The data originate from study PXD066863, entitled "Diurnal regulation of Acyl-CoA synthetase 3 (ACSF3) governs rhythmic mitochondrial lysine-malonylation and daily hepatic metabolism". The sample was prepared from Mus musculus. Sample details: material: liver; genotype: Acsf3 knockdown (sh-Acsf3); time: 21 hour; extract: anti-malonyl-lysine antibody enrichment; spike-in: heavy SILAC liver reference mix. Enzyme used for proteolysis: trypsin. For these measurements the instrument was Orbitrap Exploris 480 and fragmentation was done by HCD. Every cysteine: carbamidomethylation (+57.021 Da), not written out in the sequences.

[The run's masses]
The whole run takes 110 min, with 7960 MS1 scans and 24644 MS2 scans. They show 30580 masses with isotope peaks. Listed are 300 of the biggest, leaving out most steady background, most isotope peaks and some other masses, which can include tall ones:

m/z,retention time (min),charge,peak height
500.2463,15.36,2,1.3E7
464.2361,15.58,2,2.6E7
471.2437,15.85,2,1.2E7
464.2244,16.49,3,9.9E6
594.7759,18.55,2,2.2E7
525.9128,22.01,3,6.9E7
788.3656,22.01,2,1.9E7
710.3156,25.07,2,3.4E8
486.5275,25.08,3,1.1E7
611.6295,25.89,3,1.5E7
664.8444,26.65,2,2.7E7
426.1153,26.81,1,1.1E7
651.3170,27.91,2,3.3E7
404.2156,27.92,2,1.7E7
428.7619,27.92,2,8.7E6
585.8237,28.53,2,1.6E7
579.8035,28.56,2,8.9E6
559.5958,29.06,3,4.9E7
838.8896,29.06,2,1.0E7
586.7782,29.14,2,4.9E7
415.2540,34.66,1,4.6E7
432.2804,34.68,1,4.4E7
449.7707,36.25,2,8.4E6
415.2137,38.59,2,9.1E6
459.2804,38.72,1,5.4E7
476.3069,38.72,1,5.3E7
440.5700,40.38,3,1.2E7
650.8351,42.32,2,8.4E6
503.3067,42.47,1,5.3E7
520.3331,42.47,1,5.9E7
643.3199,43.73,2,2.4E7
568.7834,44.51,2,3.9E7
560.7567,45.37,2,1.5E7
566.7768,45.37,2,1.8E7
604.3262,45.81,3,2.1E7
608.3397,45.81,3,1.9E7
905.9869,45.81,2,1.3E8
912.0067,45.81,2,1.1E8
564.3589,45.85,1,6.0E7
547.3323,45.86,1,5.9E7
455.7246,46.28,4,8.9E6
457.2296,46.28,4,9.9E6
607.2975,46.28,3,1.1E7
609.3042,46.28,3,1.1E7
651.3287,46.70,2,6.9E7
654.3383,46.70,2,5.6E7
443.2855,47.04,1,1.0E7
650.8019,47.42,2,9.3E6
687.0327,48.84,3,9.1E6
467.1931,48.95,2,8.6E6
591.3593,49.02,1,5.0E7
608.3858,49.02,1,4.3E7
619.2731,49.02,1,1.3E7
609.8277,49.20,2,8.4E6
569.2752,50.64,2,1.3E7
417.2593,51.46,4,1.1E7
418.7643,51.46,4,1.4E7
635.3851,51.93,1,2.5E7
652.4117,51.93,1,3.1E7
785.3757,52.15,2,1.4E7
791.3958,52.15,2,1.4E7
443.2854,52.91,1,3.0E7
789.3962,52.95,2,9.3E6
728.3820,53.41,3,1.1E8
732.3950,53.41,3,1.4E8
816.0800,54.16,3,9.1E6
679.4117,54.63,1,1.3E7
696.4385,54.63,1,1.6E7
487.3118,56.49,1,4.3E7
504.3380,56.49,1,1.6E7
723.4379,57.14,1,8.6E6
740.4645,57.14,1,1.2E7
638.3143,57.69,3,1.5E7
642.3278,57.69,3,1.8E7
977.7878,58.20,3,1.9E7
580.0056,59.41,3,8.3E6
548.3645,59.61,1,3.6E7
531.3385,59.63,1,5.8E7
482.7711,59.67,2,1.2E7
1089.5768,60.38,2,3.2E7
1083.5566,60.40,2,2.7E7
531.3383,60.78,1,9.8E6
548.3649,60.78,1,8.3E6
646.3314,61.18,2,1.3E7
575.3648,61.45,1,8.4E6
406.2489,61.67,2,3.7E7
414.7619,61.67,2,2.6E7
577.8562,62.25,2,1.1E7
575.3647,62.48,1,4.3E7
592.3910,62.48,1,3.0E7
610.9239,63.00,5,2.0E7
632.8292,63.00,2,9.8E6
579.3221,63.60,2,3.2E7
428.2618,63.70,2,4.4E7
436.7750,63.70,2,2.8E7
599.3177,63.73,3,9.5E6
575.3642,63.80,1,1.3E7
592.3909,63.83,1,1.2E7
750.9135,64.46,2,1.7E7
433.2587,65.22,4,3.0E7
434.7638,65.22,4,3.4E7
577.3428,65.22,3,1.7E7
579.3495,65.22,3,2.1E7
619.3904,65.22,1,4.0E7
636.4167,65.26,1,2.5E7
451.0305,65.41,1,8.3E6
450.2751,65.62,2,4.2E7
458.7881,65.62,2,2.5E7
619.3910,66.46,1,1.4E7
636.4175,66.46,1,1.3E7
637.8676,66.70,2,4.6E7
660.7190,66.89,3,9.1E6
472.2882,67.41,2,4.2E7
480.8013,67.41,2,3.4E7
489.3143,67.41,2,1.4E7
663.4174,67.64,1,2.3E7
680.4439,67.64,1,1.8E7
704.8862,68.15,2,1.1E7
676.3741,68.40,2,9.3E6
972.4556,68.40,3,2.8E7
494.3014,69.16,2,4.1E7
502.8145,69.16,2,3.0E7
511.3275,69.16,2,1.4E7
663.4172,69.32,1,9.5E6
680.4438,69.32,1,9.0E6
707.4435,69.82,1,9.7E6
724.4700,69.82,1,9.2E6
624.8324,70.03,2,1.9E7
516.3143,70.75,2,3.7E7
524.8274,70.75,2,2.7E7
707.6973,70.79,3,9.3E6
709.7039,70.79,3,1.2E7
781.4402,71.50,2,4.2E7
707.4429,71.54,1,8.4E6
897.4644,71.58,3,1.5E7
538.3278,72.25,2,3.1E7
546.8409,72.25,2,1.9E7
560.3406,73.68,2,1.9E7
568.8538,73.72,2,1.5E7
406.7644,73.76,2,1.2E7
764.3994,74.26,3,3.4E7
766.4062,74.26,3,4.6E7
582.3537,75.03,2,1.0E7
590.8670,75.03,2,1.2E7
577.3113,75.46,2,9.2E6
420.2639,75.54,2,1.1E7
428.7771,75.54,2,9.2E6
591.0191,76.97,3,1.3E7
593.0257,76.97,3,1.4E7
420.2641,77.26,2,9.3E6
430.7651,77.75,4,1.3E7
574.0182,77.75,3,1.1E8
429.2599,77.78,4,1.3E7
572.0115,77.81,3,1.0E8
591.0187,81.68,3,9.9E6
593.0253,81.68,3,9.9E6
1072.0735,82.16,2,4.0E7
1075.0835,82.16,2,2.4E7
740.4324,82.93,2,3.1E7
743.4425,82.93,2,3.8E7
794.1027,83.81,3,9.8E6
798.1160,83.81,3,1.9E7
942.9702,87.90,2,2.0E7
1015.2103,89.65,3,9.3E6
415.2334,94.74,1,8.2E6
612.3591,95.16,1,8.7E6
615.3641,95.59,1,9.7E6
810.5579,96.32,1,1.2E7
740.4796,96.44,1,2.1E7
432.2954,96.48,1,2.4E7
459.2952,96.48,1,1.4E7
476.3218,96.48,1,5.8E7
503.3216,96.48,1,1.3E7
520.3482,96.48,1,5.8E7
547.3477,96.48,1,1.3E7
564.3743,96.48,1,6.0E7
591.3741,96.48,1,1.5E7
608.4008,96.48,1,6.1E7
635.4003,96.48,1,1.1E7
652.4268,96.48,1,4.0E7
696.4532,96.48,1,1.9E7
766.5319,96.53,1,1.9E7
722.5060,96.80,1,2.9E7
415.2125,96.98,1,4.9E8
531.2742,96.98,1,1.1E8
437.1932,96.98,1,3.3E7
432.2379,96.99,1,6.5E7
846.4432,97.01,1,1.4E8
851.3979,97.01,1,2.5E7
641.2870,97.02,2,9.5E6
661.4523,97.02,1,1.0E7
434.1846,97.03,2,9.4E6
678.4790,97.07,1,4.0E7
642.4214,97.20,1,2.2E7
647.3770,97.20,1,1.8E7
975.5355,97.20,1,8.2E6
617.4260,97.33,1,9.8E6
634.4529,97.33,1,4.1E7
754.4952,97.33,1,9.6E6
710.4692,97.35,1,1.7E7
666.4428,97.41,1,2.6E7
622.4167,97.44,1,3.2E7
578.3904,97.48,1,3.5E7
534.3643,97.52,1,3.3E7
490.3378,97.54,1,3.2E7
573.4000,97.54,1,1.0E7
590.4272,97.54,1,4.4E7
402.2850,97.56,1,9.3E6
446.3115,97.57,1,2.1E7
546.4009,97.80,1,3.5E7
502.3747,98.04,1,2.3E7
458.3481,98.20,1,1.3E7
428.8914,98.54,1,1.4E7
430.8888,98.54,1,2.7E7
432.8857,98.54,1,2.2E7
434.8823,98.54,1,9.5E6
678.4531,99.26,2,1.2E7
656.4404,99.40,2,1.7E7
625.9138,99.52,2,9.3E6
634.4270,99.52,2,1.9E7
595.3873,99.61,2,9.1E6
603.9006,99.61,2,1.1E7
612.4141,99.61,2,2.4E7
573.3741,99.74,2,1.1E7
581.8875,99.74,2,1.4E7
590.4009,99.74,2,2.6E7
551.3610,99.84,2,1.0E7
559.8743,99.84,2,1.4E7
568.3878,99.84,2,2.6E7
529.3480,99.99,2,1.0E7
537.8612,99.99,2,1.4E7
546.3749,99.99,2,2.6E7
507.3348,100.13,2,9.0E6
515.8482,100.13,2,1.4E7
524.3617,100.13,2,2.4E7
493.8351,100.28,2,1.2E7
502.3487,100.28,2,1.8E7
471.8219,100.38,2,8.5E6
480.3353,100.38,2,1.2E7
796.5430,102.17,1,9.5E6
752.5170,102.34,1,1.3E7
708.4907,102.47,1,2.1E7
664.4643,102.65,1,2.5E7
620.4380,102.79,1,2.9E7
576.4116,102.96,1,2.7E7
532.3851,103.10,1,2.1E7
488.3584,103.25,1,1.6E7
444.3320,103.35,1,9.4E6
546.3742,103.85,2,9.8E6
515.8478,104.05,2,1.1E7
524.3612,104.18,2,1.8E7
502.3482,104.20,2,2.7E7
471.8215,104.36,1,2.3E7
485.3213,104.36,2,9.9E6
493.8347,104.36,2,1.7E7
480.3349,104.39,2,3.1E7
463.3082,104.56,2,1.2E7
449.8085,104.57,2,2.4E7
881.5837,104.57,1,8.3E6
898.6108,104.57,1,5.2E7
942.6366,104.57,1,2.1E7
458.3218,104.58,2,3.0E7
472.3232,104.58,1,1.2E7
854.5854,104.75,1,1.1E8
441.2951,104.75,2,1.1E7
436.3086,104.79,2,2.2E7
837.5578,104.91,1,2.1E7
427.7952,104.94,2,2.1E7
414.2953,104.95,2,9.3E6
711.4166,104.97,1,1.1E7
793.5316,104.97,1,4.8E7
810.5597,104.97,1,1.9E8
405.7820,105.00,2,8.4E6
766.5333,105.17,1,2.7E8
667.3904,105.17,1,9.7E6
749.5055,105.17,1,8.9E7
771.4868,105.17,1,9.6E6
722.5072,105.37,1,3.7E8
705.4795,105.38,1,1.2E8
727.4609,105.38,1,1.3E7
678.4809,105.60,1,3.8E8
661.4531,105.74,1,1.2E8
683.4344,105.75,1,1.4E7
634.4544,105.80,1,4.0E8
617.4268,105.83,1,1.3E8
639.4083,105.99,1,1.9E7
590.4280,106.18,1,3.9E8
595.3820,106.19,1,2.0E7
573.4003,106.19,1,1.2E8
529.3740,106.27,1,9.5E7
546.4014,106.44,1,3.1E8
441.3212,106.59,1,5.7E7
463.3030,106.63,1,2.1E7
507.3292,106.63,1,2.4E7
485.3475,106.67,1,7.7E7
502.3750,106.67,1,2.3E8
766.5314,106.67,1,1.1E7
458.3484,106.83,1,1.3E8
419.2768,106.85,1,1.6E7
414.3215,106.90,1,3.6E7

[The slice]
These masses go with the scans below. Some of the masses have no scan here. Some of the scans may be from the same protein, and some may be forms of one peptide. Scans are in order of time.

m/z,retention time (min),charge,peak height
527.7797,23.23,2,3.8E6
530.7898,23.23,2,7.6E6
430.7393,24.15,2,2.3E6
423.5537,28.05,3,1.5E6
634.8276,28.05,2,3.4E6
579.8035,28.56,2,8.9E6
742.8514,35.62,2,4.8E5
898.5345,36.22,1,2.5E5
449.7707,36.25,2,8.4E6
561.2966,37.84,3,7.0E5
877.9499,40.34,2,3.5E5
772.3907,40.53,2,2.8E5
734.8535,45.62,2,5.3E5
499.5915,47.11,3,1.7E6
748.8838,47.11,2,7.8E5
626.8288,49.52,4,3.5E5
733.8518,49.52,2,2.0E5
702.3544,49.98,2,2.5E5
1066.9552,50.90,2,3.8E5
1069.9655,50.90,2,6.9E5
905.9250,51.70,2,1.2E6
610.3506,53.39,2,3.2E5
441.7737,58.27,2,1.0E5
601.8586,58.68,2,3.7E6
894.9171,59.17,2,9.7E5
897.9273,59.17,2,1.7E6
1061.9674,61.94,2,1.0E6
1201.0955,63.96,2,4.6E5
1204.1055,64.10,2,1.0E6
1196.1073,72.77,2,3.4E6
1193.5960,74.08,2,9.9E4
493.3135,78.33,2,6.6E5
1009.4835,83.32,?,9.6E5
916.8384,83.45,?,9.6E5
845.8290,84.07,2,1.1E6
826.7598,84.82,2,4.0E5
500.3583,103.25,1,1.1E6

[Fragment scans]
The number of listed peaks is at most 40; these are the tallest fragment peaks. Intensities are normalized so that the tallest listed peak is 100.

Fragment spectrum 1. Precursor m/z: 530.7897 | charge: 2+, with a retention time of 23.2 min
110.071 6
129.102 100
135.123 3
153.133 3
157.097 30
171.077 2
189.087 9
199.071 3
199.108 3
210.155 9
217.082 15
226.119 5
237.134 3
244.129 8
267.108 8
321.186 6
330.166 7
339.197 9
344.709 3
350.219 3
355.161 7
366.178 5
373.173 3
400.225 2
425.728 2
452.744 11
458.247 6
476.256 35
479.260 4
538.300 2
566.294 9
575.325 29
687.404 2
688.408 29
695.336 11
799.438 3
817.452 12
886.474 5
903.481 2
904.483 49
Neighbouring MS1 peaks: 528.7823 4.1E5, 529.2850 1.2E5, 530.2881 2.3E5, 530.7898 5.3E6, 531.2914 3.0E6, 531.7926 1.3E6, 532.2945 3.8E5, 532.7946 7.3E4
Marked peaks: 153.133 (y1), 210.155 (y2), 339.197 (y3), 476.256 (y4), 575.325 (y5), 688.408 (y6), 344.709 (y6^2), 817.452 (y7), 904.483 (y8), 452.744 (y8^2), 157.097 (b2), 244.129 (b3), 373.173 (b4), 135.123 (y1-18), 321.186 (y3-18), 458.247 (y4-18), 799.438 (y7-18), 400.225 (y7-18^2), 886.474 (y8-18), 226.119 (b3-18), 355.161 (b4-18), 129.102 (a2), 189.087 (internal-SE-28), 199.071 (internal-SE-18), 217.082 (internal-SE), 237.134 (internal-VH), 267.108 (internal-HE), 330.166 (internal-SEI), 350.219 (internal-IVH), 366.178 (internal-VHE), 479.260 (internal-EIVH), 110.071 (imm. H)
Putative peptide: GVSEIVHEGK(+6)
Estimated confidence: 0.99

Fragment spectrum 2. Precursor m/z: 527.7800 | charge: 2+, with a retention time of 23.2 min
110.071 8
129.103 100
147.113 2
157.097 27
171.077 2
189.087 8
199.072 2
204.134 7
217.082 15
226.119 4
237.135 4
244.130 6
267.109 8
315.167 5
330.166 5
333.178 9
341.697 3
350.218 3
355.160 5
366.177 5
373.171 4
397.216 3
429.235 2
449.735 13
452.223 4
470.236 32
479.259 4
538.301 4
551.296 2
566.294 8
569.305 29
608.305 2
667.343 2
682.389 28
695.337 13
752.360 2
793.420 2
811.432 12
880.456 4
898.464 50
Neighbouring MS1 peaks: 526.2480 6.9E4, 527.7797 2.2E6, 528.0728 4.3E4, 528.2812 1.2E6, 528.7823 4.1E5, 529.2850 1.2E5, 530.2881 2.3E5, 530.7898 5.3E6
Relative to scan 1, the neutral mass is about 6.02 Da lighter. Shared peaks include scan 1's b2, b3 and b4. Shifted by that mass: scan 1's y1 to 147.113, y2 to 204.134, y3 to 333.178, y4 to 470.236, y5 to 569.305.
Marked peaks: 147.113 (y1), 204.134 (y2), 333.178 (y3), 470.236 (y4), 569.305 (y5), 682.389 (y6), 341.697 (y6^2), 811.432 (y7), 898.464 (y8), 449.735 (y8^2), 157.097 (b2), 244.130 (b3), 373.171 (b4), 315.167 (y3-18), 452.223 (y4-18), 551.296 (y5-18), 793.420 (y7-18), 397.216 (y7-18^2), 880.456 (y8-18), 226.119 (b3-18), 355.160 (b4-18), 129.103 (a2), 189.087 (internal-SE-28), 199.072 (internal-SE-18), 217.082 (internal-SE), 237.135 (internal-VH), 267.109 (internal-HE), 330.166 (internal-SEI), 350.218 (internal-IVH), 366.177 (internal-VHE), 429.235 (internal-VSEI), 479.259 (internal-EIVH), 110.071 (imm. H)
Putative peptide: GVSEIVHEGK
Estimated confidence: 0.99

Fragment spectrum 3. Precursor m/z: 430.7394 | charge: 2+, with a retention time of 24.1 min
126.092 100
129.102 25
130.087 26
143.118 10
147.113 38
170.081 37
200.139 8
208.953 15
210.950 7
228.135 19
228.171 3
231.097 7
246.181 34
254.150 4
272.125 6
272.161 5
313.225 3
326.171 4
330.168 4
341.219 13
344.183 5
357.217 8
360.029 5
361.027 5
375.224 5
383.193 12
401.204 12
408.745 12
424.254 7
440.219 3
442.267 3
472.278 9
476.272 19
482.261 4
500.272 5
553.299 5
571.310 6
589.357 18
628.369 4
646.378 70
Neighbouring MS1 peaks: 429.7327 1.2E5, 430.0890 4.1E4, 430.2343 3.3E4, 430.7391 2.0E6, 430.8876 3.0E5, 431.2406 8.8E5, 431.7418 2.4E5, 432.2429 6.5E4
Marked peaks: 147.113 (y1), 246.181 (y2), 375.224 (y3), 476.272 (y4), 589.357 (y5), 646.378 (y6), 272.125 (b2), 129.102 (y1-18), 130.087 (y1-17), 228.171 (y2-18), 628.369 (y6-18), 357.217 (a3), 254.150 (internal-GLT-18), 272.161 (internal-GLT), 326.171 (internal-LTE-18), 330.168 (internal-TEV), 344.183 (internal-LTE), 401.204 (internal-GLTE)
Putative peptide: K(mal)GLTEVK
Estimated confidence: 0.99

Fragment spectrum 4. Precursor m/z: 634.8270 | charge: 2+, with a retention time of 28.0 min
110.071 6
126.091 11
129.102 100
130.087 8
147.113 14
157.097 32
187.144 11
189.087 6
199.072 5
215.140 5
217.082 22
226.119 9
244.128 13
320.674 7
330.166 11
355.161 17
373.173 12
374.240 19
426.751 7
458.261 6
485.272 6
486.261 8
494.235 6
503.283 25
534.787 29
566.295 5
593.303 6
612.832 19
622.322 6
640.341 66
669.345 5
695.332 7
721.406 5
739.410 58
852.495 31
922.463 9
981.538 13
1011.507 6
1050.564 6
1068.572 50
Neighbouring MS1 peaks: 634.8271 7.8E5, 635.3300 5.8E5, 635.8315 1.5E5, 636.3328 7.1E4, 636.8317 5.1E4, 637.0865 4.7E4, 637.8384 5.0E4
Relative to scan 2, the neutral mass is about 214.09 Da heavier. Shared peaks include that scan's b2, b3, b4 and y1.
Marked peaks: 147.113 (y1), 157.097 (b2), 244.128 (b3), 373.173 (b4), 486.261 (b5), 130.087 (y1-17), 226.119 (b3-18), 355.161 (b4-18), 129.102 (a2), 458.261 (a5), 330.166 (internal-SEI), 110.071 (imm. H)
Putative peptide: GVSEIVHEGK(mal)K
Estimated confidence: 0.99

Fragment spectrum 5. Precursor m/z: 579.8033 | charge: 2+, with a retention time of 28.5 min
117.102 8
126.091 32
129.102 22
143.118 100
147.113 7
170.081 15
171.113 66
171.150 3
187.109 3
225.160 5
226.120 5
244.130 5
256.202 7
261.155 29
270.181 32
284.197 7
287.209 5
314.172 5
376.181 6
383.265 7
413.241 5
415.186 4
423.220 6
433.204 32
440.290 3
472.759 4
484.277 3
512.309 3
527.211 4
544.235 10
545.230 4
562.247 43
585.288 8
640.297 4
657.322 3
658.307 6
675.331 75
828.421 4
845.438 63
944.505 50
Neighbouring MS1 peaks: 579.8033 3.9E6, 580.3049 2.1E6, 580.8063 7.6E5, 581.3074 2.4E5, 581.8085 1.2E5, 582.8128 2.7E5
Marked peaks: 147.113 (y1), 261.155 (y2), 376.181 (y3), 433.204 (y4), 562.247 (y5), 675.331 (y6), 171.113 (b2), 270.181 (b3), 484.277 (b4), 129.102 (y1-18), 244.130 (y2-17), 544.235 (y5-18), 657.322 (y6-18), 658.307 (y6-17), 143.118 (a2), 314.172 (internal-VK(mal)), 413.241 (internal-VVK(mal)), 415.186 (internal-LEGD)
Putative peptide: AVVK(mal)LEGDNK
Estimated confidence: 0.99

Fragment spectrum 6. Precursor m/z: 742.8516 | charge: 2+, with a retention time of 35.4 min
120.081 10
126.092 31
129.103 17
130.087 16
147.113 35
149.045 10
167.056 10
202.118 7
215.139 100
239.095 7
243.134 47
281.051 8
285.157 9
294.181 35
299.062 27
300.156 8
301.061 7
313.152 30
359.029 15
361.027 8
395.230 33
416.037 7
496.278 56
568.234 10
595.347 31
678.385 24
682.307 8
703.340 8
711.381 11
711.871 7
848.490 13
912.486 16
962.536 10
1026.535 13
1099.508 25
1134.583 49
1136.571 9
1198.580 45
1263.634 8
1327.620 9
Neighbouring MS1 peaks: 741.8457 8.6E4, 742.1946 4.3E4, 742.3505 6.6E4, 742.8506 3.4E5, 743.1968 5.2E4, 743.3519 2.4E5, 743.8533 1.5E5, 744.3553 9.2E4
Marked peaks: 147.113 (y1), 294.181 (y2), 395.230 (y3), 496.278 (y4), 595.347 (y5), 243.134 (b2), 300.156 (b3), 129.103 (y1-18), 130.087 (y1-17), 678.385 (y6-64), 215.139 (a2), 120.081 (imm. F)
Putative peptide: LEGDNK(mal)M(ox)VTTFK
Estimated confidence: 0.99

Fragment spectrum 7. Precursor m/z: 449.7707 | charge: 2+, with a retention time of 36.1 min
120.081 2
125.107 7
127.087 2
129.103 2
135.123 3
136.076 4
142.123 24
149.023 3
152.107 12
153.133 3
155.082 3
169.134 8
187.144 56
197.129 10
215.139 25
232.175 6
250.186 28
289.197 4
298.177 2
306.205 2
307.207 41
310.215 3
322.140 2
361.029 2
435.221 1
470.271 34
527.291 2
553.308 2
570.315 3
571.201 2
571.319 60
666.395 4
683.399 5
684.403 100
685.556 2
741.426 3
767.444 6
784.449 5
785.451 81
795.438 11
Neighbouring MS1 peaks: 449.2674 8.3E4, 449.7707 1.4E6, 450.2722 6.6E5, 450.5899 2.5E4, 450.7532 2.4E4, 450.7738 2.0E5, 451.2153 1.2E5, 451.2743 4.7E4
Marked peaks: 153.133 (y1), 250.186 (y2), 307.207 (y3), 470.271 (y4), 571.319 (y5), 684.403 (y6), 785.451 (y7), 215.139 (b2), 135.123 (y1-18), 232.175 (y2-18), 289.197 (y3-18), 553.308 (y5-18), 666.395 (y6-18), 767.444 (y7-18), 197.129 (b2-18), 310.215 (b3-18), 187.144 (a2), 127.087 (internal-GP-28), 155.082 (internal-GP), 322.140 (internal-TYG), 435.221 (internal-ITYG), 136.076 (imm. Y)
Putative peptide: LTITYGPK(+6)
Estimated confidence: 0.99

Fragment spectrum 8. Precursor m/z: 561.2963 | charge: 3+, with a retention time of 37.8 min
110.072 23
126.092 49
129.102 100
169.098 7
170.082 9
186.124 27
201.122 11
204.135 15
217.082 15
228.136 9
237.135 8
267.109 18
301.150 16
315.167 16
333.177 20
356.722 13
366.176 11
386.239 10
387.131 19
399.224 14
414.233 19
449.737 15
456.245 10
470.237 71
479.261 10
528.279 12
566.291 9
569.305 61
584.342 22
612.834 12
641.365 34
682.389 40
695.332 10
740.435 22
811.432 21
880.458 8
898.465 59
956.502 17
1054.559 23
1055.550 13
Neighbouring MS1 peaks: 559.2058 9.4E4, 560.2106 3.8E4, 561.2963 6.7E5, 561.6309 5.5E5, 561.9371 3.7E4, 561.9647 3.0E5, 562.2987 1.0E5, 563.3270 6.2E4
Compared with scan 2, the neutral mass is about 627.32 Da heavier. Shared peaks include scan 2's y2, y3, y4, y5, y6, y7, y8 and y8^2.
Marked peaks: 204.135 (y2), 333.177 (y3), 470.237 (y4), 569.305 (y5), 682.389 (y6), 811.432 (y7), 898.465 (y8), 449.737 (y8^2), 1054.559 (y10), 186.124 (b2), 301.150 (b3), 414.233 (b4), 129.102 (y1-18), 315.167 (y3-18), 880.458 (y8-18), 169.098 (b2-17), 386.239 (a4), 217.082 (internal-SE), 237.135 (internal-VH), 267.109 (internal-HE), 366.176 (internal-VHE), 479.261 (internal-EIVH), 110.072 (imm. H)
Putative peptide: GKDIK(mal)GVSEIVHEGK
Estimated confidence: 0.99

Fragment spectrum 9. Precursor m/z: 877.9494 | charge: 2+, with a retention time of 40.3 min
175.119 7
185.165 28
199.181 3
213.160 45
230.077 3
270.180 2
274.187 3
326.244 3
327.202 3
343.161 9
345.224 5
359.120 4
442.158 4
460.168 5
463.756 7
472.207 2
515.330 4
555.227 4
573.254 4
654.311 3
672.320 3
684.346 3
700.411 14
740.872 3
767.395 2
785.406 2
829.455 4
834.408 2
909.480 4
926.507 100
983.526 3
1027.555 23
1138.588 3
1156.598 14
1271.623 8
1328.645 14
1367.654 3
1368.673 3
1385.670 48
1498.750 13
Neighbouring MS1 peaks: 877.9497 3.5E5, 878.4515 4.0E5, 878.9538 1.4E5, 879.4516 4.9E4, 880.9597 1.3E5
Marked peaks: 175.119 (y1), 274.187 (y2), 345.224 (y3), 213.160 (b2), 326.244 (b3), 785.406 (b8), 767.395 (b8-18), 185.165 (a2), 230.077 (internal-GGD), 343.161 (internal-IGGD), 359.120 (internal-GGDE)
Putative peptide: VLIGGDETPEGQK(mal)AVR
Estimated confidence: 0.90

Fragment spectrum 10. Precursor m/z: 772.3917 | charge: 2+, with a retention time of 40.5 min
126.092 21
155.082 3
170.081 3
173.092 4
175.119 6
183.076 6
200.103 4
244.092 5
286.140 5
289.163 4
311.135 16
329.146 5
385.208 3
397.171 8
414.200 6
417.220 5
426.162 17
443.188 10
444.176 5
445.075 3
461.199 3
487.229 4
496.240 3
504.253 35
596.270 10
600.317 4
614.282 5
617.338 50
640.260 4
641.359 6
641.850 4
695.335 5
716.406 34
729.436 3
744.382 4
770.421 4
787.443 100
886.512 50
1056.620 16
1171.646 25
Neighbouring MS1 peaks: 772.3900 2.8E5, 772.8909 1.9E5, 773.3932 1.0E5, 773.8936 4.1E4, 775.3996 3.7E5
Marked peaks: 175.119 (y1), 289.163 (y2), 417.220 (y3), 504.253 (y4), 617.338 (y5), 716.406 (y6), 787.443 (y7), 886.512 (y8), 329.146 (b3), 444.176 (b4), 487.229 (y4-17), 600.317 (y5-17), 770.421 (y7-17), 183.076 (b2-18), 311.135 (b3-18), 426.162 (b4-18), 640.260 (b5-18), 173.092 (a2), 200.103 (internal-AQ), 244.092 (internal-QD), 385.208 (internal-K(mal)VA)
Putative peptide: EAQDK(mal)VAVLSQNR
Estimated confidence: 0.99

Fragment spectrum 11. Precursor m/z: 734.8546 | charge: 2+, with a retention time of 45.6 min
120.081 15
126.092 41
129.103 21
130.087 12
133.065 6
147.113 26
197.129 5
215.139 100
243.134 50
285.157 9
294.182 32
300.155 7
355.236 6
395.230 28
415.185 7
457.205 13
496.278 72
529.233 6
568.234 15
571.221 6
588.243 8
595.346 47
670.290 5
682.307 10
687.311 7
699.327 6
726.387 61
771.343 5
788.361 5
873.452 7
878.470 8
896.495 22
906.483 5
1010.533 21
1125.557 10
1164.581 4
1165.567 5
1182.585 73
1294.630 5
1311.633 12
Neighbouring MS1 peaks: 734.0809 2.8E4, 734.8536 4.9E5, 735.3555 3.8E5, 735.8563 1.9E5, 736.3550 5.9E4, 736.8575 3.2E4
Compared with scan 6, the neutral mass is about 15.99 Da lighter. The peaks in common include scan 6's b2, b3, y1, y2, y3, y4 and y5.
Marked peaks: 147.113 (y1), 294.182 (y2), 395.230 (y3), 496.278 (y4), 595.346 (y5), 726.387 (y6), 243.134 (b2), 300.155 (b3), 415.185 (b4), 129.103 (y1-18), 130.087 (y1-17), 215.139 (a2), 120.081 (imm. F)
Putative peptide: LEGDNK(mal)MVTTFK
Estimated confidence: 0.99

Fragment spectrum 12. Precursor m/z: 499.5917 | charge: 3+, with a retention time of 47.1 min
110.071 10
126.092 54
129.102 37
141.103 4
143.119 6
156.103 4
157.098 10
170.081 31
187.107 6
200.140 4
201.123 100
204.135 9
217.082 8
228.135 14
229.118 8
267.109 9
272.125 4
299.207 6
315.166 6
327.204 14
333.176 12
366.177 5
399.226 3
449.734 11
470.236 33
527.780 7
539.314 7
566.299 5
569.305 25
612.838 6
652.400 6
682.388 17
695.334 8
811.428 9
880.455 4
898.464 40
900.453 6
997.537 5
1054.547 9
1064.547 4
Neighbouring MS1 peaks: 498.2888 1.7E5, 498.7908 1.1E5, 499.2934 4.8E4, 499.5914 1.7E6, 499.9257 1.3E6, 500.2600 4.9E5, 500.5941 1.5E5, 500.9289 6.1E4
Compared with scan 8, this peptide measures about 185.11 Da lighter. Recurring here: scan 8's y3, y4, y5, y6, y7, y8, y8^2 and y10. Moved by the same mass: that scan's b4 to 229.118 (b2 here).
Marked peaks: 204.135 (y2), 333.176 (y3), 470.236 (y4), 569.305 (y5), 682.388 (y6), 811.428 (y7), 898.464 (y8), 449.734 (y8^2), 997.537 (y9), 1054.547 (y10), 527.780 (y10^2), 229.118 (b2), 129.102 (y1-18), 187.107 (y2-17), 315.166 (y3-18), 880.455 (y8-18), 201.123 (a2), 157.098 (internal-GV), 217.082 (internal-SE), 267.109 (internal-HE), 272.125 (internal-K(mal)G), 366.177 (internal-VHE), 110.071 (imm. H)
Putative peptide: DIK(mal)GVSEIVHEGK
Estimated confidence: 0.99

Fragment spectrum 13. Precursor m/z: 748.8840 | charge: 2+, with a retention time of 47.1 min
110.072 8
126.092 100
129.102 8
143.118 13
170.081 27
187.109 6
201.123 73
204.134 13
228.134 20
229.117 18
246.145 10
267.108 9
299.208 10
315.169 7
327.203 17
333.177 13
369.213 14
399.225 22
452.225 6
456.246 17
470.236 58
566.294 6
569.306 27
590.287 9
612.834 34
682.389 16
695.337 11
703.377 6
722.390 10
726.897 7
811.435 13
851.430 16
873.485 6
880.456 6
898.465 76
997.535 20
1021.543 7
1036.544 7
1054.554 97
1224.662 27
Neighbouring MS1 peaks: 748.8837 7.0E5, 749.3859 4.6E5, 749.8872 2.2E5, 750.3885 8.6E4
Same neutral mass as scan 12, in a different charge state and at about the same time. The peaks in common include scan 12's y3, y4, y5, y6, y7, y8, y9 and y10.
Marked peaks: 204.134 (y2), 333.177 (y3), 470.236 (y4), 569.306 (y5), 682.389 (y6), 811.435 (y7), 898.465 (y8), 997.535 (y9), 1054.554 (y10), 229.117 (b2), 129.102 (y1-18), 187.109 (y2-17), 315.169 (y3-18), 452.225 (y4-18), 880.456 (y8-18), 1036.544 (y10-18), 201.123 (a2), 267.108 (internal-HE), 110.072 (imm. H)
Putative peptide: DIK(mal)GVSEIVHEGK
Estimated confidence: 0.99

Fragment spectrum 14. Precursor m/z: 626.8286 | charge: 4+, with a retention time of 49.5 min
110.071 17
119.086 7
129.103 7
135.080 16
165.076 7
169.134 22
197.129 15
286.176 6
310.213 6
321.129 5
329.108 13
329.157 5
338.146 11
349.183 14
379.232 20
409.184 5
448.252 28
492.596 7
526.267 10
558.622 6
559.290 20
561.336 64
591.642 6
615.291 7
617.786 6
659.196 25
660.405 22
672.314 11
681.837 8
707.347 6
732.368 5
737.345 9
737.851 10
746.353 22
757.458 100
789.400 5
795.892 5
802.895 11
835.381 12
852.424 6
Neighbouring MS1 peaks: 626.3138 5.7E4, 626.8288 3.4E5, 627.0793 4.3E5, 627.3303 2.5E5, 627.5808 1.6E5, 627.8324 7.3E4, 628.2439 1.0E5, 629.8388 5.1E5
Marked peaks: 349.183 (y3), 448.252 (y4), 561.336 (y5), 660.405 (y6), 757.458 (y7), 379.232 (y7^2), 338.146 (b3), 409.184 (b4), 169.134 (internal-VP-28), 197.129 (internal-VP), 310.213 (internal-IVP), 110.071 (imm. H)
Putative peptide: AEHAQKAGHFDK(mal)EIVPVLVSSR
Estimated confidence: 0.50
Other contenders: AEHAQK(mal)AGHFDKEIVPVLVSSR (0.40)

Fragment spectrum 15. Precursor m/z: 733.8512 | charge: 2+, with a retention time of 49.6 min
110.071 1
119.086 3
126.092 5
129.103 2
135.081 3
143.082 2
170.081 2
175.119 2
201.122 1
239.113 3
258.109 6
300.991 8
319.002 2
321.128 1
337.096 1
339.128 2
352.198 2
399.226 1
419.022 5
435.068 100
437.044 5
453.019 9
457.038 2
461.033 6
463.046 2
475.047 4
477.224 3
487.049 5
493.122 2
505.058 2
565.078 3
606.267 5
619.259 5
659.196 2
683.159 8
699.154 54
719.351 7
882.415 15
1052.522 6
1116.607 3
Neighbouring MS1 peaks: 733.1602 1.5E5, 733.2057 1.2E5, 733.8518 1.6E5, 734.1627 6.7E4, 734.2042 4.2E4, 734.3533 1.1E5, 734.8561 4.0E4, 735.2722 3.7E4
Marked peaks: 175.119 (y1), 477.224 (y4), 606.267 (y5), 719.351 (y6), 882.415 (y7), 143.082 (b2), 258.109 (b3)
Putative peptide: AADLK(mal)YIEACAR
Estimated confidence: 0.90

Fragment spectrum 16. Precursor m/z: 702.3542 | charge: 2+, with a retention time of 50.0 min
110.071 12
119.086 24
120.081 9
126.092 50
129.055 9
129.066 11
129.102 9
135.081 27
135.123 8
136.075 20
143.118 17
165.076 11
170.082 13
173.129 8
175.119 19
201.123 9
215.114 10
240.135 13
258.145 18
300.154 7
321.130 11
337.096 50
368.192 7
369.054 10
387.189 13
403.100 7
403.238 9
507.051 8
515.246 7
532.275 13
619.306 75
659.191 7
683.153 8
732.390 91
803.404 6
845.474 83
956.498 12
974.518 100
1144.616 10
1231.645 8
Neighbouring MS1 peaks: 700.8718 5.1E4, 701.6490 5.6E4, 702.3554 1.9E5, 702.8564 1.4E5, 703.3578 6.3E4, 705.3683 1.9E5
Marked peaks: 175.119 (y1), 532.275 (y4), 619.306 (y5), 732.390 (y6), 845.474 (y7), 974.518 (y8), 129.066 (b2), 515.246 (y4-17), 956.498 (y8-18), 173.129 (internal-LS-28), 201.123 (internal-LS)
Putative peptide: GASK(mal)EILSEVER
Estimated confidence: 0.99

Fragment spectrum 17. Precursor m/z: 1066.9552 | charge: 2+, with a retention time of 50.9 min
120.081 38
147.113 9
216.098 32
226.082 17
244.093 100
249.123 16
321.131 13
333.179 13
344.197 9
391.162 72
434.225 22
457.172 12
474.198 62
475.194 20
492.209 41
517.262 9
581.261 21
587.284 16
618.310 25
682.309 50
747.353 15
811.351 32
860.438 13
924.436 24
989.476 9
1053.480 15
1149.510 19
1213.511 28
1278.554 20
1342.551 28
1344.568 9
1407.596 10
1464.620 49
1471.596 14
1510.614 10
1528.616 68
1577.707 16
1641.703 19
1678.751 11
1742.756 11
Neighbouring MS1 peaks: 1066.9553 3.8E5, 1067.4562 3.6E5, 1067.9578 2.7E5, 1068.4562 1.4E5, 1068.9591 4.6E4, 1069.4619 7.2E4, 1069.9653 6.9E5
Marked peaks: 147.113 (y1), 333.179 (y3), 434.225 (y4), 581.261 (y5), 682.309 (y6), 811.351 (y7), 924.436 (y8), 1053.480 (y9), 1213.511 (y10), 1342.551 (y11), 1471.596 (y12), 1528.616 (y13), 1641.703 (y14), 1742.756 (y15), 244.093 (b2), 391.162 (b3), 492.209 (b4), 517.262 (y5-64), 618.310 (y6-64), 747.353 (y7-64), 860.438 (y8-64), 989.476 (y9-64), 1149.510 (y10-64), 1278.554 (y11-64), 1407.596 (y12-64), 1464.620 (y13-64), 1510.614 (y13-18), 1577.707 (y14-64), 1678.751 (y15-64), 226.082 (b2-18), 474.198 (b4-18), 587.284 (b5-18), 216.098 (a2), 249.123 (internal-FT), 120.081 (imm. F)
Putative peptide: NEFTLGEECELETM(ox)TGEK
Estimated confidence: 0.99

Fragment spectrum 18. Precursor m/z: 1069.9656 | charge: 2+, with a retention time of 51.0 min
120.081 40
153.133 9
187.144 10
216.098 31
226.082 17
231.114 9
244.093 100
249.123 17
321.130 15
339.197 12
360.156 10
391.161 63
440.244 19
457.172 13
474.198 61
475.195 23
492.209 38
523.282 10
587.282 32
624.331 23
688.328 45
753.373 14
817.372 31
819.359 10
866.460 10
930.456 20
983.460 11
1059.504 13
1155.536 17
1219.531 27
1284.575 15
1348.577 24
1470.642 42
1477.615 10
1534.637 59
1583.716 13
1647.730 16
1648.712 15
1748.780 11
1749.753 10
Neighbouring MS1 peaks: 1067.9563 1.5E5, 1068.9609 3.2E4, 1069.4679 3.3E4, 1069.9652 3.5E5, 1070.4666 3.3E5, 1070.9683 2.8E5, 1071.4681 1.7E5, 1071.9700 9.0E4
Compared with scan 17, this peptide measures about 6.02 Da heavier. Recurring here: scan 17's b2, b3 and b4. Shifted by that mass: that scan's y1 to 153.133, y3 to 339.197, y4 to 440.244, y5 to 587.282, y6 to 688.328.
Marked peaks: 153.133 (y1), 339.197 (y3), 440.244 (y4), 587.282 (y5), 688.328 (y6), 817.372 (y7), 930.456 (y8), 1059.504 (y9), 1219.531 (y10), 1348.577 (y11), 1477.615 (y12), 1534.637 (y13), 1647.730 (y14), 1748.780 (y15), 244.093 (b2), 391.161 (b3), 492.209 (b4), 523.282 (y5-64), 624.331 (y6-64), 753.373 (y7-64), 866.460 (y8-64), 1155.536 (y10-64), 1284.575 (y11-64), 1470.642 (y13-64), 1583.716 (y14-64), 226.082 (b2-18), 474.198 (b4-18), 216.098 (a2), 231.114 (internal-FT-18), 249.123 (internal-FT), 120.081 (imm. F)
Putative peptide: NEFTLGEECELETM(ox)TGEK(+6)
Estimated confidence: 0.99

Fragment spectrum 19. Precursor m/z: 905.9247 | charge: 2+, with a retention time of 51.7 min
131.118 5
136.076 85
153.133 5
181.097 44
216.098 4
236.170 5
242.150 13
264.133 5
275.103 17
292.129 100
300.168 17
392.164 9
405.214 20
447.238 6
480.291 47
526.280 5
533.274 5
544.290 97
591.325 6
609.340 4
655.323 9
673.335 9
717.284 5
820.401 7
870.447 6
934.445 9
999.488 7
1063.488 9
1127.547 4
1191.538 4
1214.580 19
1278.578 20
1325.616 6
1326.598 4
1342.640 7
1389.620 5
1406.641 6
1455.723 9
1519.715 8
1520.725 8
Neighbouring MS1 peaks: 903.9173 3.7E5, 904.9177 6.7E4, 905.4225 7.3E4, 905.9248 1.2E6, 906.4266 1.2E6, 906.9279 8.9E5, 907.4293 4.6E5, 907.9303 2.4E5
Marked peaks: 153.133 (y1), 300.168 (y2), 447.238 (y3), 544.290 (y4), 673.335 (y5), 820.401 (y6), 934.445 (y7), 1063.488 (y8), 1191.538 (y9), 1278.578 (y10), 1406.641 (y11), 1519.715 (y12), 292.129 (b2), 405.214 (b3), 533.274 (b4), 236.170 (y2-64), 480.291 (y4-64), 526.280 (y4-18), 655.323 (y5-18), 870.447 (y7-64), 999.488 (y8-64), 1127.547 (y9-64), 1214.580 (y10-64), 1342.640 (y11-64), 1389.620 (y11-17), 1455.723 (y12-64), 275.103 (b2-17), 264.133 (a2), 216.098 (internal-QS), 242.150 (internal-QL), 392.164 (internal-PFM(ox)), 136.076 (imm. Y), 1520.725 (y12 13C)
Putative peptide: YQLQSQENFEPFM(ox)K(+6)
Estimated confidence: 0.99

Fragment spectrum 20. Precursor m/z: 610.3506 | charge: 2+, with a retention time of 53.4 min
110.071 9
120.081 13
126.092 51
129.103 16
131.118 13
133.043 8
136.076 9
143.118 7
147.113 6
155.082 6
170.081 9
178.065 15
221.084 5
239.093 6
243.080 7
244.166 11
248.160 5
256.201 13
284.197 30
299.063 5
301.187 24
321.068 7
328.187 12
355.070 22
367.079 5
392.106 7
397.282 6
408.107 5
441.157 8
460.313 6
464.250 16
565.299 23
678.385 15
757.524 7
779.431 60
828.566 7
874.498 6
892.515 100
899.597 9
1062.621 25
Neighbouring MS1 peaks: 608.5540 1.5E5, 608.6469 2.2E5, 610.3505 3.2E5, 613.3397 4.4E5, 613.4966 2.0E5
Marked peaks: 147.113 (y1), 244.166 (y2), 301.187 (y3), 464.250 (y4), 565.299 (y5), 678.385 (y6), 779.431 (y7), 892.515 (y8), 328.187 (b2), 129.103 (y1-18), 874.498 (y8-18), 155.082 (internal-GP), 136.076 (imm. Y)
Putative peptide: IK(mal)LTITYGPK
Estimated confidence: 0.99

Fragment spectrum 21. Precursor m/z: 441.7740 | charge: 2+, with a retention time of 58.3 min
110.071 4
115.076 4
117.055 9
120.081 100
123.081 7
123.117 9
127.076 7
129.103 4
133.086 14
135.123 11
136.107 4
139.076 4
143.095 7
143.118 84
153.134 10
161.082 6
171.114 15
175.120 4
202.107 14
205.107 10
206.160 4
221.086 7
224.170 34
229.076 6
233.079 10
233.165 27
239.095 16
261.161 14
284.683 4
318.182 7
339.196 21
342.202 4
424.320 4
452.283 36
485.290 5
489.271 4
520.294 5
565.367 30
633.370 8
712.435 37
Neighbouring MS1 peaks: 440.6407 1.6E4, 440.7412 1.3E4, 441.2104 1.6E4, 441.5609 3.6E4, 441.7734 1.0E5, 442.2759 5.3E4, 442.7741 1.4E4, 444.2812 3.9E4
Marked peaks: 153.134 (y1), 224.170 (y2), 339.196 (y3), 452.283 (y4), 565.367 (y5), 712.435 (y6), 171.114 (b2), 318.182 (b3), 135.123 (y1-18), 136.107 (y1-17), 206.160 (y2-18), 143.118 (a2), 233.165 (internal-LF-28), 261.161 (internal-LF), 342.202 (internal-IID), 489.271 (internal-FIID), 120.081 (imm. F)
Putative peptide: GLFIIDAK(+6)
Estimated confidence: 0.99

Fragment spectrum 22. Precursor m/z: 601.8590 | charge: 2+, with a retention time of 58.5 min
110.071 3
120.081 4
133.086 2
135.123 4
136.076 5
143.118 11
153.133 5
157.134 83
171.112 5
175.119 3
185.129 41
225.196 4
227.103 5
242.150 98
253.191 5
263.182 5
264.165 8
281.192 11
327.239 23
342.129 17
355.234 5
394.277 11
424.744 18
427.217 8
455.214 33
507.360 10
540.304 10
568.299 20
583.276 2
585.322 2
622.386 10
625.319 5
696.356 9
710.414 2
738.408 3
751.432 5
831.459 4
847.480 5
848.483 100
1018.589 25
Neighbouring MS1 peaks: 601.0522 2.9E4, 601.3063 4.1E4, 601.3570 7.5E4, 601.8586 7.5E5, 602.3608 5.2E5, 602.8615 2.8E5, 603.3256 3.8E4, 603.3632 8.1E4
Marked peaks: 153.133 (y1), 281.192 (y2), 394.277 (y3), 507.360 (y4), 622.386 (y5), 751.432 (y6), 848.483 (y7), 424.744 (y7^2), 1018.589 (y9), 185.129 (b2), 242.150 (b3), 355.234 (b4), 696.356 (b7), 135.123 (y1-18), 263.182 (y2-18), 264.165 (y2-17), 831.459 (y7-17), 157.134 (a2), 327.239 (a4), 143.118 (internal-IG-28), 171.112 (internal-IG), 227.103 (internal-PE), 342.129 (internal-PED), 455.214 (internal-LPED), 568.299 (internal-PEDLI)
Putative peptide: AIGLPEDLIQK(+6)
Estimated confidence: 0.99

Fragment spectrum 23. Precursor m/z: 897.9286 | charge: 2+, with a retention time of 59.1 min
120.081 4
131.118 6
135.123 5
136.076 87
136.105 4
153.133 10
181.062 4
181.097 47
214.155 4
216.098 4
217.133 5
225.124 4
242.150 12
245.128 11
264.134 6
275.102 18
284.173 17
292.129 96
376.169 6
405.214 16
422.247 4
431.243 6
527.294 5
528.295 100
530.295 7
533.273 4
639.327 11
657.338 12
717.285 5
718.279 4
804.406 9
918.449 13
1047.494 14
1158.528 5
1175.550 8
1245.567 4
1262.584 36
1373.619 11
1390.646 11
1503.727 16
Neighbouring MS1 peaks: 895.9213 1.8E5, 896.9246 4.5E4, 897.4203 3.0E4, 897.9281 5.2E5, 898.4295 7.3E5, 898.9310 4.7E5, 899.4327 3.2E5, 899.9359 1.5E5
Relative to scan 19, the neutral mass is about 15.99 Da lighter. Recurring here: that scan's b2, b3, b4 and y1. Shifted by that mass: scan 19's y2 to 284.173, y3 to 431.243, y4 to 528.295, y5 to 657.338, y6 to 804.406.
Marked peaks: 153.133 (y1), 284.173 (y2), 431.243 (y3), 528.295 (y4), 657.338 (y5), 804.406 (y6), 918.449 (y7), 1047.494 (y8), 1175.550 (y9), 1262.584 (y10), 1390.646 (y11), 1503.727 (y12), 292.129 (b2), 405.214 (b3), 533.273 (b4), 135.123 (y1-18), 136.105 (y1-17), 639.327 (y5-18), 1158.528 (y9-17), 1245.567 (y10-17), 1373.619 (y11-17), 275.102 (b2-17), 264.134 (a2), 214.155 (internal-QL-28), 216.098 (internal-QS), 217.133 (internal-PF-28), 242.150 (internal-QL), 245.128 (internal-PF), 376.169 (internal-PFM), 120.081 (imm. F), 136.076 (imm. Y)
Putative peptide: YQLQSQENFEPFMK(+6)
Estimated confidence: 0.99

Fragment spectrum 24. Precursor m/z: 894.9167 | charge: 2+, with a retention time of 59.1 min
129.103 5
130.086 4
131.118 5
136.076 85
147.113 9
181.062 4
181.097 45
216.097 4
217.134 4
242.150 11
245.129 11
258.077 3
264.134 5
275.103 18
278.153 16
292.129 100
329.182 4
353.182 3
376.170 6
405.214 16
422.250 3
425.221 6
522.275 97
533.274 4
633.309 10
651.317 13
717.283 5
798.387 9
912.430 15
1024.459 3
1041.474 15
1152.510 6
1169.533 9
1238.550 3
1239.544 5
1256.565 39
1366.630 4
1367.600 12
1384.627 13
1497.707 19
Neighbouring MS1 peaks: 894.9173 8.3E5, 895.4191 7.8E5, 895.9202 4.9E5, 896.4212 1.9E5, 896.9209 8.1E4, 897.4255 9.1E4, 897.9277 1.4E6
Compared with scan 23, the neutral mass is about 6.02 Da lighter. The peaks in common include that scan's b2, b3 and b4. Shifted by that mass: scan 23's y1 to 147.113, y2 to 278.153, y3 to 425.221, y4 to 522.275, y5 to 651.317.
Marked peaks: 147.113 (y1), 278.153 (y2), 425.221 (y3), 522.275 (y4), 651.317 (y5), 798.387 (y6), 912.430 (y7), 1041.474 (y8), 1169.533 (y9), 1256.565 (y10), 1384.627 (y11), 1497.707 (y12), 292.129 (b2), 405.214 (b3), 533.274 (b4), 129.103 (y1-18), 130.086 (y1-17), 633.309 (y5-18), 1152.510 (y9-17), 1238.550 (y10-18), 1239.544 (y10-17), 1367.600 (y11-17), 275.103 (b2-17), 264.134 (a2), 216.097 (internal-QS), 217.134 (internal-PF-28), 242.150 (internal-QL), 245.129 (internal-PF), 329.182 (internal-LQS), 376.170 (internal-PFM), 136.076 (imm. Y)
Putative peptide: YQLQSQENFEPFMK
Estimated confidence: 0.99

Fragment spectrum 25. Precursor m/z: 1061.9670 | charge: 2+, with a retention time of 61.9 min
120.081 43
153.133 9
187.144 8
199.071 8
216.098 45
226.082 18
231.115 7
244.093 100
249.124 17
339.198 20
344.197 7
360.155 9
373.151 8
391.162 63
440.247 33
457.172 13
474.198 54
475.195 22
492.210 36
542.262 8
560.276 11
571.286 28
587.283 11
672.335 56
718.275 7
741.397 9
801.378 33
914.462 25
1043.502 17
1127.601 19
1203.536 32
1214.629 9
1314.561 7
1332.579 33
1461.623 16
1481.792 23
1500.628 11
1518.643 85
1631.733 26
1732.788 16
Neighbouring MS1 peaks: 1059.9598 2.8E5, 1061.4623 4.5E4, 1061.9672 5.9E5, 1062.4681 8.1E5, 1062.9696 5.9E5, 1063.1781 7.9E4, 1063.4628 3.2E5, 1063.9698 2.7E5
Compared with scan 18, this peptide measures about 16.00 Da lighter. Recurring here: scan 18's b2, b3, b4, y1, y3 and y4. Shifted by that mass: scan 18's y5 to 571.286, y6 to 672.335, y7 to 801.378, y8 to 914.462, y9 to 1043.502.
Marked peaks: 153.133 (y1), 339.198 (y3), 440.247 (y4), 571.286 (y5), 672.335 (y6), 801.378 (y7), 914.462 (y8), 1043.502 (y9), 1203.536 (y10), 1332.579 (y11), 1461.623 (y12), 1518.643 (y13), 1631.733 (y14), 1732.788 (y15), 244.093 (b2), 391.162 (b3), 492.210 (b4), 1314.561 (y11-18), 1500.628 (y13-18), 226.082 (b2-18), 373.151 (b3-18), 474.198 (b4-18), 587.283 (b5-18), 216.098 (a2), 231.115 (internal-FT-18), 249.124 (internal-FT), 120.081 (imm. F)
Putative peptide: NEFTLGEECELETMTGEK(+6)
Estimated confidence: 0.99

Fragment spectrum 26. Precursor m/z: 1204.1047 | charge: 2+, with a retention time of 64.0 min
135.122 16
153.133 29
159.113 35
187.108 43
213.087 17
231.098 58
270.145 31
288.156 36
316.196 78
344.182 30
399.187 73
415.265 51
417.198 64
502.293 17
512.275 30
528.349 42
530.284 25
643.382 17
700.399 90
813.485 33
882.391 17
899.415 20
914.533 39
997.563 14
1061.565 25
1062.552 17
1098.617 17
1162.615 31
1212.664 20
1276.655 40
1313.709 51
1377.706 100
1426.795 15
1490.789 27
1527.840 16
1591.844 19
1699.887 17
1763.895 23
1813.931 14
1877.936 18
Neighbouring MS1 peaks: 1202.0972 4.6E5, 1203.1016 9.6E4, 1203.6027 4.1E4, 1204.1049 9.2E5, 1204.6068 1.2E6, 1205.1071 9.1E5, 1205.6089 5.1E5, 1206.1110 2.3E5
Marked peaks: 153.133 (y1), 316.196 (y2), 415.265 (y3), 528.349 (y4), 643.382 (y5), 700.399 (y6), 813.485 (y7), 914.533 (y8), 1061.565 (y9), 1162.615 (y10), 1276.655 (y11), 1377.706 (y12), 1490.789 (y13), 1591.844 (y14), 1763.895 (y16), 1877.936 (y17), 187.108 (b2), 288.156 (b3), 417.198 (b4), 530.284 (b5), 135.122 (y1-18), 997.563 (y9-64), 1098.617 (y10-64), 1212.664 (y11-64), 1313.709 (y12-64), 1426.795 (y13-64), 1527.840 (y14-64), 1699.887 (y16-64), 1813.931 (y17-64), 270.145 (b3-18), 399.187 (b4-18), 512.275 (b5-18), 899.415 (b9-18), 159.113 (a2), 213.087 (internal-TE-18), 231.098 (internal-TE), 344.182 (internal-TEL)
Putative peptide: SVTELNGDTITNTM(ox)TLGDIVYK(+6)
Estimated confidence: 0.99

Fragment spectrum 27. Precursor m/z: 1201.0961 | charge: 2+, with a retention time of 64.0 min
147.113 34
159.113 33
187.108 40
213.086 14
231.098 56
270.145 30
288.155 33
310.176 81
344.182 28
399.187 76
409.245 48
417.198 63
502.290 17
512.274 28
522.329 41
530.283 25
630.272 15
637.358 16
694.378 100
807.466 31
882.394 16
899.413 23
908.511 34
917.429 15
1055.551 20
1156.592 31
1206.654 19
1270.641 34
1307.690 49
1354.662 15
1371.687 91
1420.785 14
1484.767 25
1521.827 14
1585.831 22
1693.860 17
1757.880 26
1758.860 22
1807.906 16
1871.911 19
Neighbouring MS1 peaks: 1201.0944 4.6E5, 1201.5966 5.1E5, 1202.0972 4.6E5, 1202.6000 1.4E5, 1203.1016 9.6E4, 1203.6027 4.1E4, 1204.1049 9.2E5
Against scan 26, the neutral mass is about 6.02 Da lighter. Recurring here: that scan's b2, b3, b4 and b5. Moved by the same mass: scan 26's y1 to 147.113, y2 to 310.176, y3 to 409.245, y4 to 522.329, y5 to 637.358.
Marked peaks: 147.113 (y1), 310.176 (y2), 409.245 (y3), 522.329 (y4), 637.358 (y5), 694.378 (y6), 807.466 (y7), 908.511 (y8), 1055.551 (y9), 1156.592 (y10), 1270.641 (y11), 1371.687 (y12), 1484.767 (y13), 1585.831 (y14), 1757.880 (y16), 1871.911 (y17), 187.108 (b2), 288.155 (b3), 417.198 (b4), 530.283 (b5), 917.429 (b9), 1307.690 (y12-64), 1354.662 (y12-17), 1521.827 (y14-64), 1693.860 (y16-64), 1807.906 (y17-64), 270.145 (b3-18), 399.187 (b4-18), 512.274 (b5-18), 899.413 (b9-18), 159.113 (a2), 502.290 (a5), 213.086 (internal-TE-18), 231.098 (internal-TE), 344.182 (internal-TEL)
Putative peptide: SVTELNGDTITNTM(ox)TLGDIVYK
Estimated confidence: 0.99

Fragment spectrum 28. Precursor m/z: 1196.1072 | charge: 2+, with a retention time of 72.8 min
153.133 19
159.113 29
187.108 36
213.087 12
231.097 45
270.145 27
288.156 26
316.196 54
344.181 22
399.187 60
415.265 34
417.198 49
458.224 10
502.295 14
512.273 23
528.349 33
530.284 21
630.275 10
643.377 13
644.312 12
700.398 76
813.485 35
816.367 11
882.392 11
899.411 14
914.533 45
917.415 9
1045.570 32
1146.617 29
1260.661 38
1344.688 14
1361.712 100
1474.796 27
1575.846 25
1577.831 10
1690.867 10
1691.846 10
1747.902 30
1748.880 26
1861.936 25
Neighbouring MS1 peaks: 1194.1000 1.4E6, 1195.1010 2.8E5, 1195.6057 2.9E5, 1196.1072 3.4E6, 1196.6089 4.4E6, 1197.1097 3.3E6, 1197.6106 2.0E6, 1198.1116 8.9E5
Compared with scan 26, the neutral mass is about 16.00 Da lighter. Shared peaks include that scan's y1, y2, y3, y4, y5, y6, y7 and y8. Shifted by that mass: scan 26's y9 to 1045.570, y10 to 1146.617, y11 to 1260.661, y12 to 1361.712, y13 to 1474.796.
Marked peaks: 153.133 (y1), 316.196 (y2), 415.265 (y3), 528.349 (y4), 643.377 (y5), 700.398 (y6), 813.485 (y7), 914.533 (y8), 1045.570 (y9), 1146.617 (y10), 1260.661 (y11), 1361.712 (y12), 1474.796 (y13), 1575.846 (y14), 1690.867 (y15), 1747.902 (y16), 1861.936 (y17), 187.108 (b2), 288.156 (b3), 417.198 (b4), 530.284 (b5), 816.367 (b8), 917.415 (b9), 1344.688 (y12-17), 270.145 (b3-18), 399.187 (b4-18), 512.273 (b5-18), 899.411 (b9-18), 159.113 (a2), 213.087 (internal-TE-18), 231.097 (internal-TE), 344.181 (internal-TEL), 458.224 (internal-TELN)
Putative peptide: SVTELNGDTITNTMTLGDIVYK(+6)
Estimated confidence: 0.99

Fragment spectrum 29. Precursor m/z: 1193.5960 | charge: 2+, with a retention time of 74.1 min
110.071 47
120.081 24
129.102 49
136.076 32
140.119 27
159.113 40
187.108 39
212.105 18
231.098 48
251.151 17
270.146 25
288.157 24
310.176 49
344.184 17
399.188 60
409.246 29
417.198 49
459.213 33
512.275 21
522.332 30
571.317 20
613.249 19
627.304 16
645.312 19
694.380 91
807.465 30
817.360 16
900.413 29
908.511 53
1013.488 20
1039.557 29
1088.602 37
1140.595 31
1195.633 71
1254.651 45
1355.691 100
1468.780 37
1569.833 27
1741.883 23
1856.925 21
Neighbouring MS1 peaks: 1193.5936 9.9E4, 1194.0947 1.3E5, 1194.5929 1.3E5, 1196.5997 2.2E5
Compared with scan 28, this peptide measures about 5.02 Da lighter. Recurring here: that scan's b2, b3 and b4. Moved by the same mass: that scan's y17 to 1856.925.
Marked peaks: 310.176 (y2), 409.246 (y3), 522.332 (y4), 694.380 (y6), 807.465 (y7), 908.511 (y8), 1039.557 (y9), 1140.595 (y10), 1254.651 (y11), 1355.691 (y12), 1468.780 (y13), 1569.833 (y14), 1741.883 (y16), 1856.925 (y17), 187.108 (b2), 288.157 (b3), 417.198 (b4), 645.312 (b6), 817.360 (b8), 129.102 (y1-18), 270.146 (b3-18), 399.188 (b4-18), 512.275 (b5-18), 627.304 (b6-18), 1013.488 (b10-18), 159.113 (a2), 231.098 (internal-TE), 344.184 (internal-TEL), 459.213 (internal-TELN(deam)), 136.076 (imm. Y)
Putative peptide: SVTELN(deam)GDTITNTMTLGDIVYK
Estimated confidence: 0.90

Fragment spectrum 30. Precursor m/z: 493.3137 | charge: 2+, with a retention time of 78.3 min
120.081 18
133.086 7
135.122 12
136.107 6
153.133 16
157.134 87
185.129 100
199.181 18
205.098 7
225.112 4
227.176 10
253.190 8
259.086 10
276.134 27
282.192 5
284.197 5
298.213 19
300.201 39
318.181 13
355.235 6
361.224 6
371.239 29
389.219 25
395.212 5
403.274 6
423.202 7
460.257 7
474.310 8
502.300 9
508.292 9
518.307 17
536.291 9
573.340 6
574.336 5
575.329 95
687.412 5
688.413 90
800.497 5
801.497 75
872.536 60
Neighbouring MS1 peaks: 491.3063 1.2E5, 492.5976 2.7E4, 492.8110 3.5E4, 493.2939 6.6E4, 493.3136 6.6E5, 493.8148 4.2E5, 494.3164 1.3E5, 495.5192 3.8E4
Marked peaks: 153.133 (y1), 300.201 (y2), 371.239 (y3), 518.307 (y4), 575.329 (y5), 688.413 (y6), 801.497 (y7), 872.536 (y8), 185.129 (b2), 298.213 (b3), 135.122 (y1-18), 136.107 (y1-17), 282.192 (y2-18), 157.134 (a2), 199.181 (internal-IL-28), 205.098 (internal-GF), 227.176 (internal-IL), 276.134 (internal-GFA), 284.197 (internal-ILG), 318.181 (internal-LGF), 355.235 (internal-AILG), 389.219 (internal-LGFA), 423.202 (internal-GFAF), 120.081 (imm. F)
Putative peptide: IAILGFAFK(+6)
Estimated confidence: 0.99

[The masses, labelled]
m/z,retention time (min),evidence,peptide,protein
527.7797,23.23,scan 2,GVSEIVHEGK,Fabp1
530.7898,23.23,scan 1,GVSEIVHEGK(+6),Fabp1
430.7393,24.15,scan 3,K(mal)GLTEVK,Acat2
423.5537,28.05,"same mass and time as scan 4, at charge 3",GVSEIVHEGK(mal)K,Fabp1
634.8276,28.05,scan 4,GVSEIVHEGK(mal)K,Fabp1
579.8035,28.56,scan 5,AVVK(mal)LEGDNK,Fabp1
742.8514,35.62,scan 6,LEGDNK(mal)M(ox)VTTFK,Fabp1
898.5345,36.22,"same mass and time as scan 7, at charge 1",LTITYGPK(+6),Fabp1
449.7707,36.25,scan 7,LTITYGPK(+6),Fabp1
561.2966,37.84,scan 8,GKDIK(mal)GVSEIVHEGK,Fabp1
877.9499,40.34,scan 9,VLIGGDETPEGQK(mal)AVR,Ugdh
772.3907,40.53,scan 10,EAQDK(mal)VAVLSQNR,Acat2
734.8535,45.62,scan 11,LEGDNK(mal)MVTTFK,Fabp1
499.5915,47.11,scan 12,DIK(mal)GVSEIVHEGK,Fabp1
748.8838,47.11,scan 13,DIK(mal)GVSEIVHEGK,Fabp1
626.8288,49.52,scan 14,AEHAQKAGHFDK(mal)EIVPVLVSSR (site uncertain),Acat2
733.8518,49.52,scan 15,AADLK(mal)YIEACAR,Ugdh
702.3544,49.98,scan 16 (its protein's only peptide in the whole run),GASK(mal)EILSEVER,Cct3 (rests on one peptide)
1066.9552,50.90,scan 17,NEFTLGEECELETM(ox)TGEK,Fabp1
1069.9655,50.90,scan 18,NEFTLGEECELETM(ox)TGEK(+6),Fabp1
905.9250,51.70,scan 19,YQLQSQENFEPFM(ox)K(+6),Fabp1
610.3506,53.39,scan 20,IK(mal)LTITYGPK,Fabp1
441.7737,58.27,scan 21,GLFIIDAK(+6),Prdx2
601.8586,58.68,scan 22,AIGLPEDLIQK(+6),Fabp1
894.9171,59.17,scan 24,YQLQSQENFEPFMK,Fabp1
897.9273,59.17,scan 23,YQLQSQENFEPFMK(+6),Fabp1
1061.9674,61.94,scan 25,NEFTLGEECELETMTGEK(+6),Fabp1
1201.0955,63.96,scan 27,SVTELNGDTITNTM(ox)TLGDIVYK,Fabp1
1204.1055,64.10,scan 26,SVTELNGDTITNTM(ox)TLGDIVYK(+6),Fabp1
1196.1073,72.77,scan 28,SVTELNGDTITNTMTLGDIVYK(+6),Fabp1
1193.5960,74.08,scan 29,SVTELN(deam)GDTITNTMTLGDIVYK,Fabp1
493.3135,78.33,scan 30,IAILGFAFK(+6),Ugdh
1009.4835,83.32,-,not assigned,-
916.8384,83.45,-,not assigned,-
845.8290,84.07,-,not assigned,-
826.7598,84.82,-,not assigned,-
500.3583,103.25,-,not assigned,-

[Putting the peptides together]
- Scans 1, 2, 4, 5, 6, 7, 8, 11, 12, 13, 17, 18, 19, 20, 22, 23, 24, 25, 26, 27, 28 and 29: 12 peptides of Fatty acid-binding protein, liver (Fabp1, P12710). These scans cover residues 7-57, 61-78, 81-96 and 100-121 of its 127 residues.
- Scans 3, 10 and 14: 3 peptides of Acetyl-CoA acetyltransferase, cytosolic (Acat2, Q8CAY6). These scans cover residues 176-217 of its 397 residues.
- Scans 9, 15 and 30: 3 peptides of UDP-glucose 6-dehydrogenase (Ugdh, O70475). These scans cover residues 103-114, 178-193 and 331-339 of its 493 residues.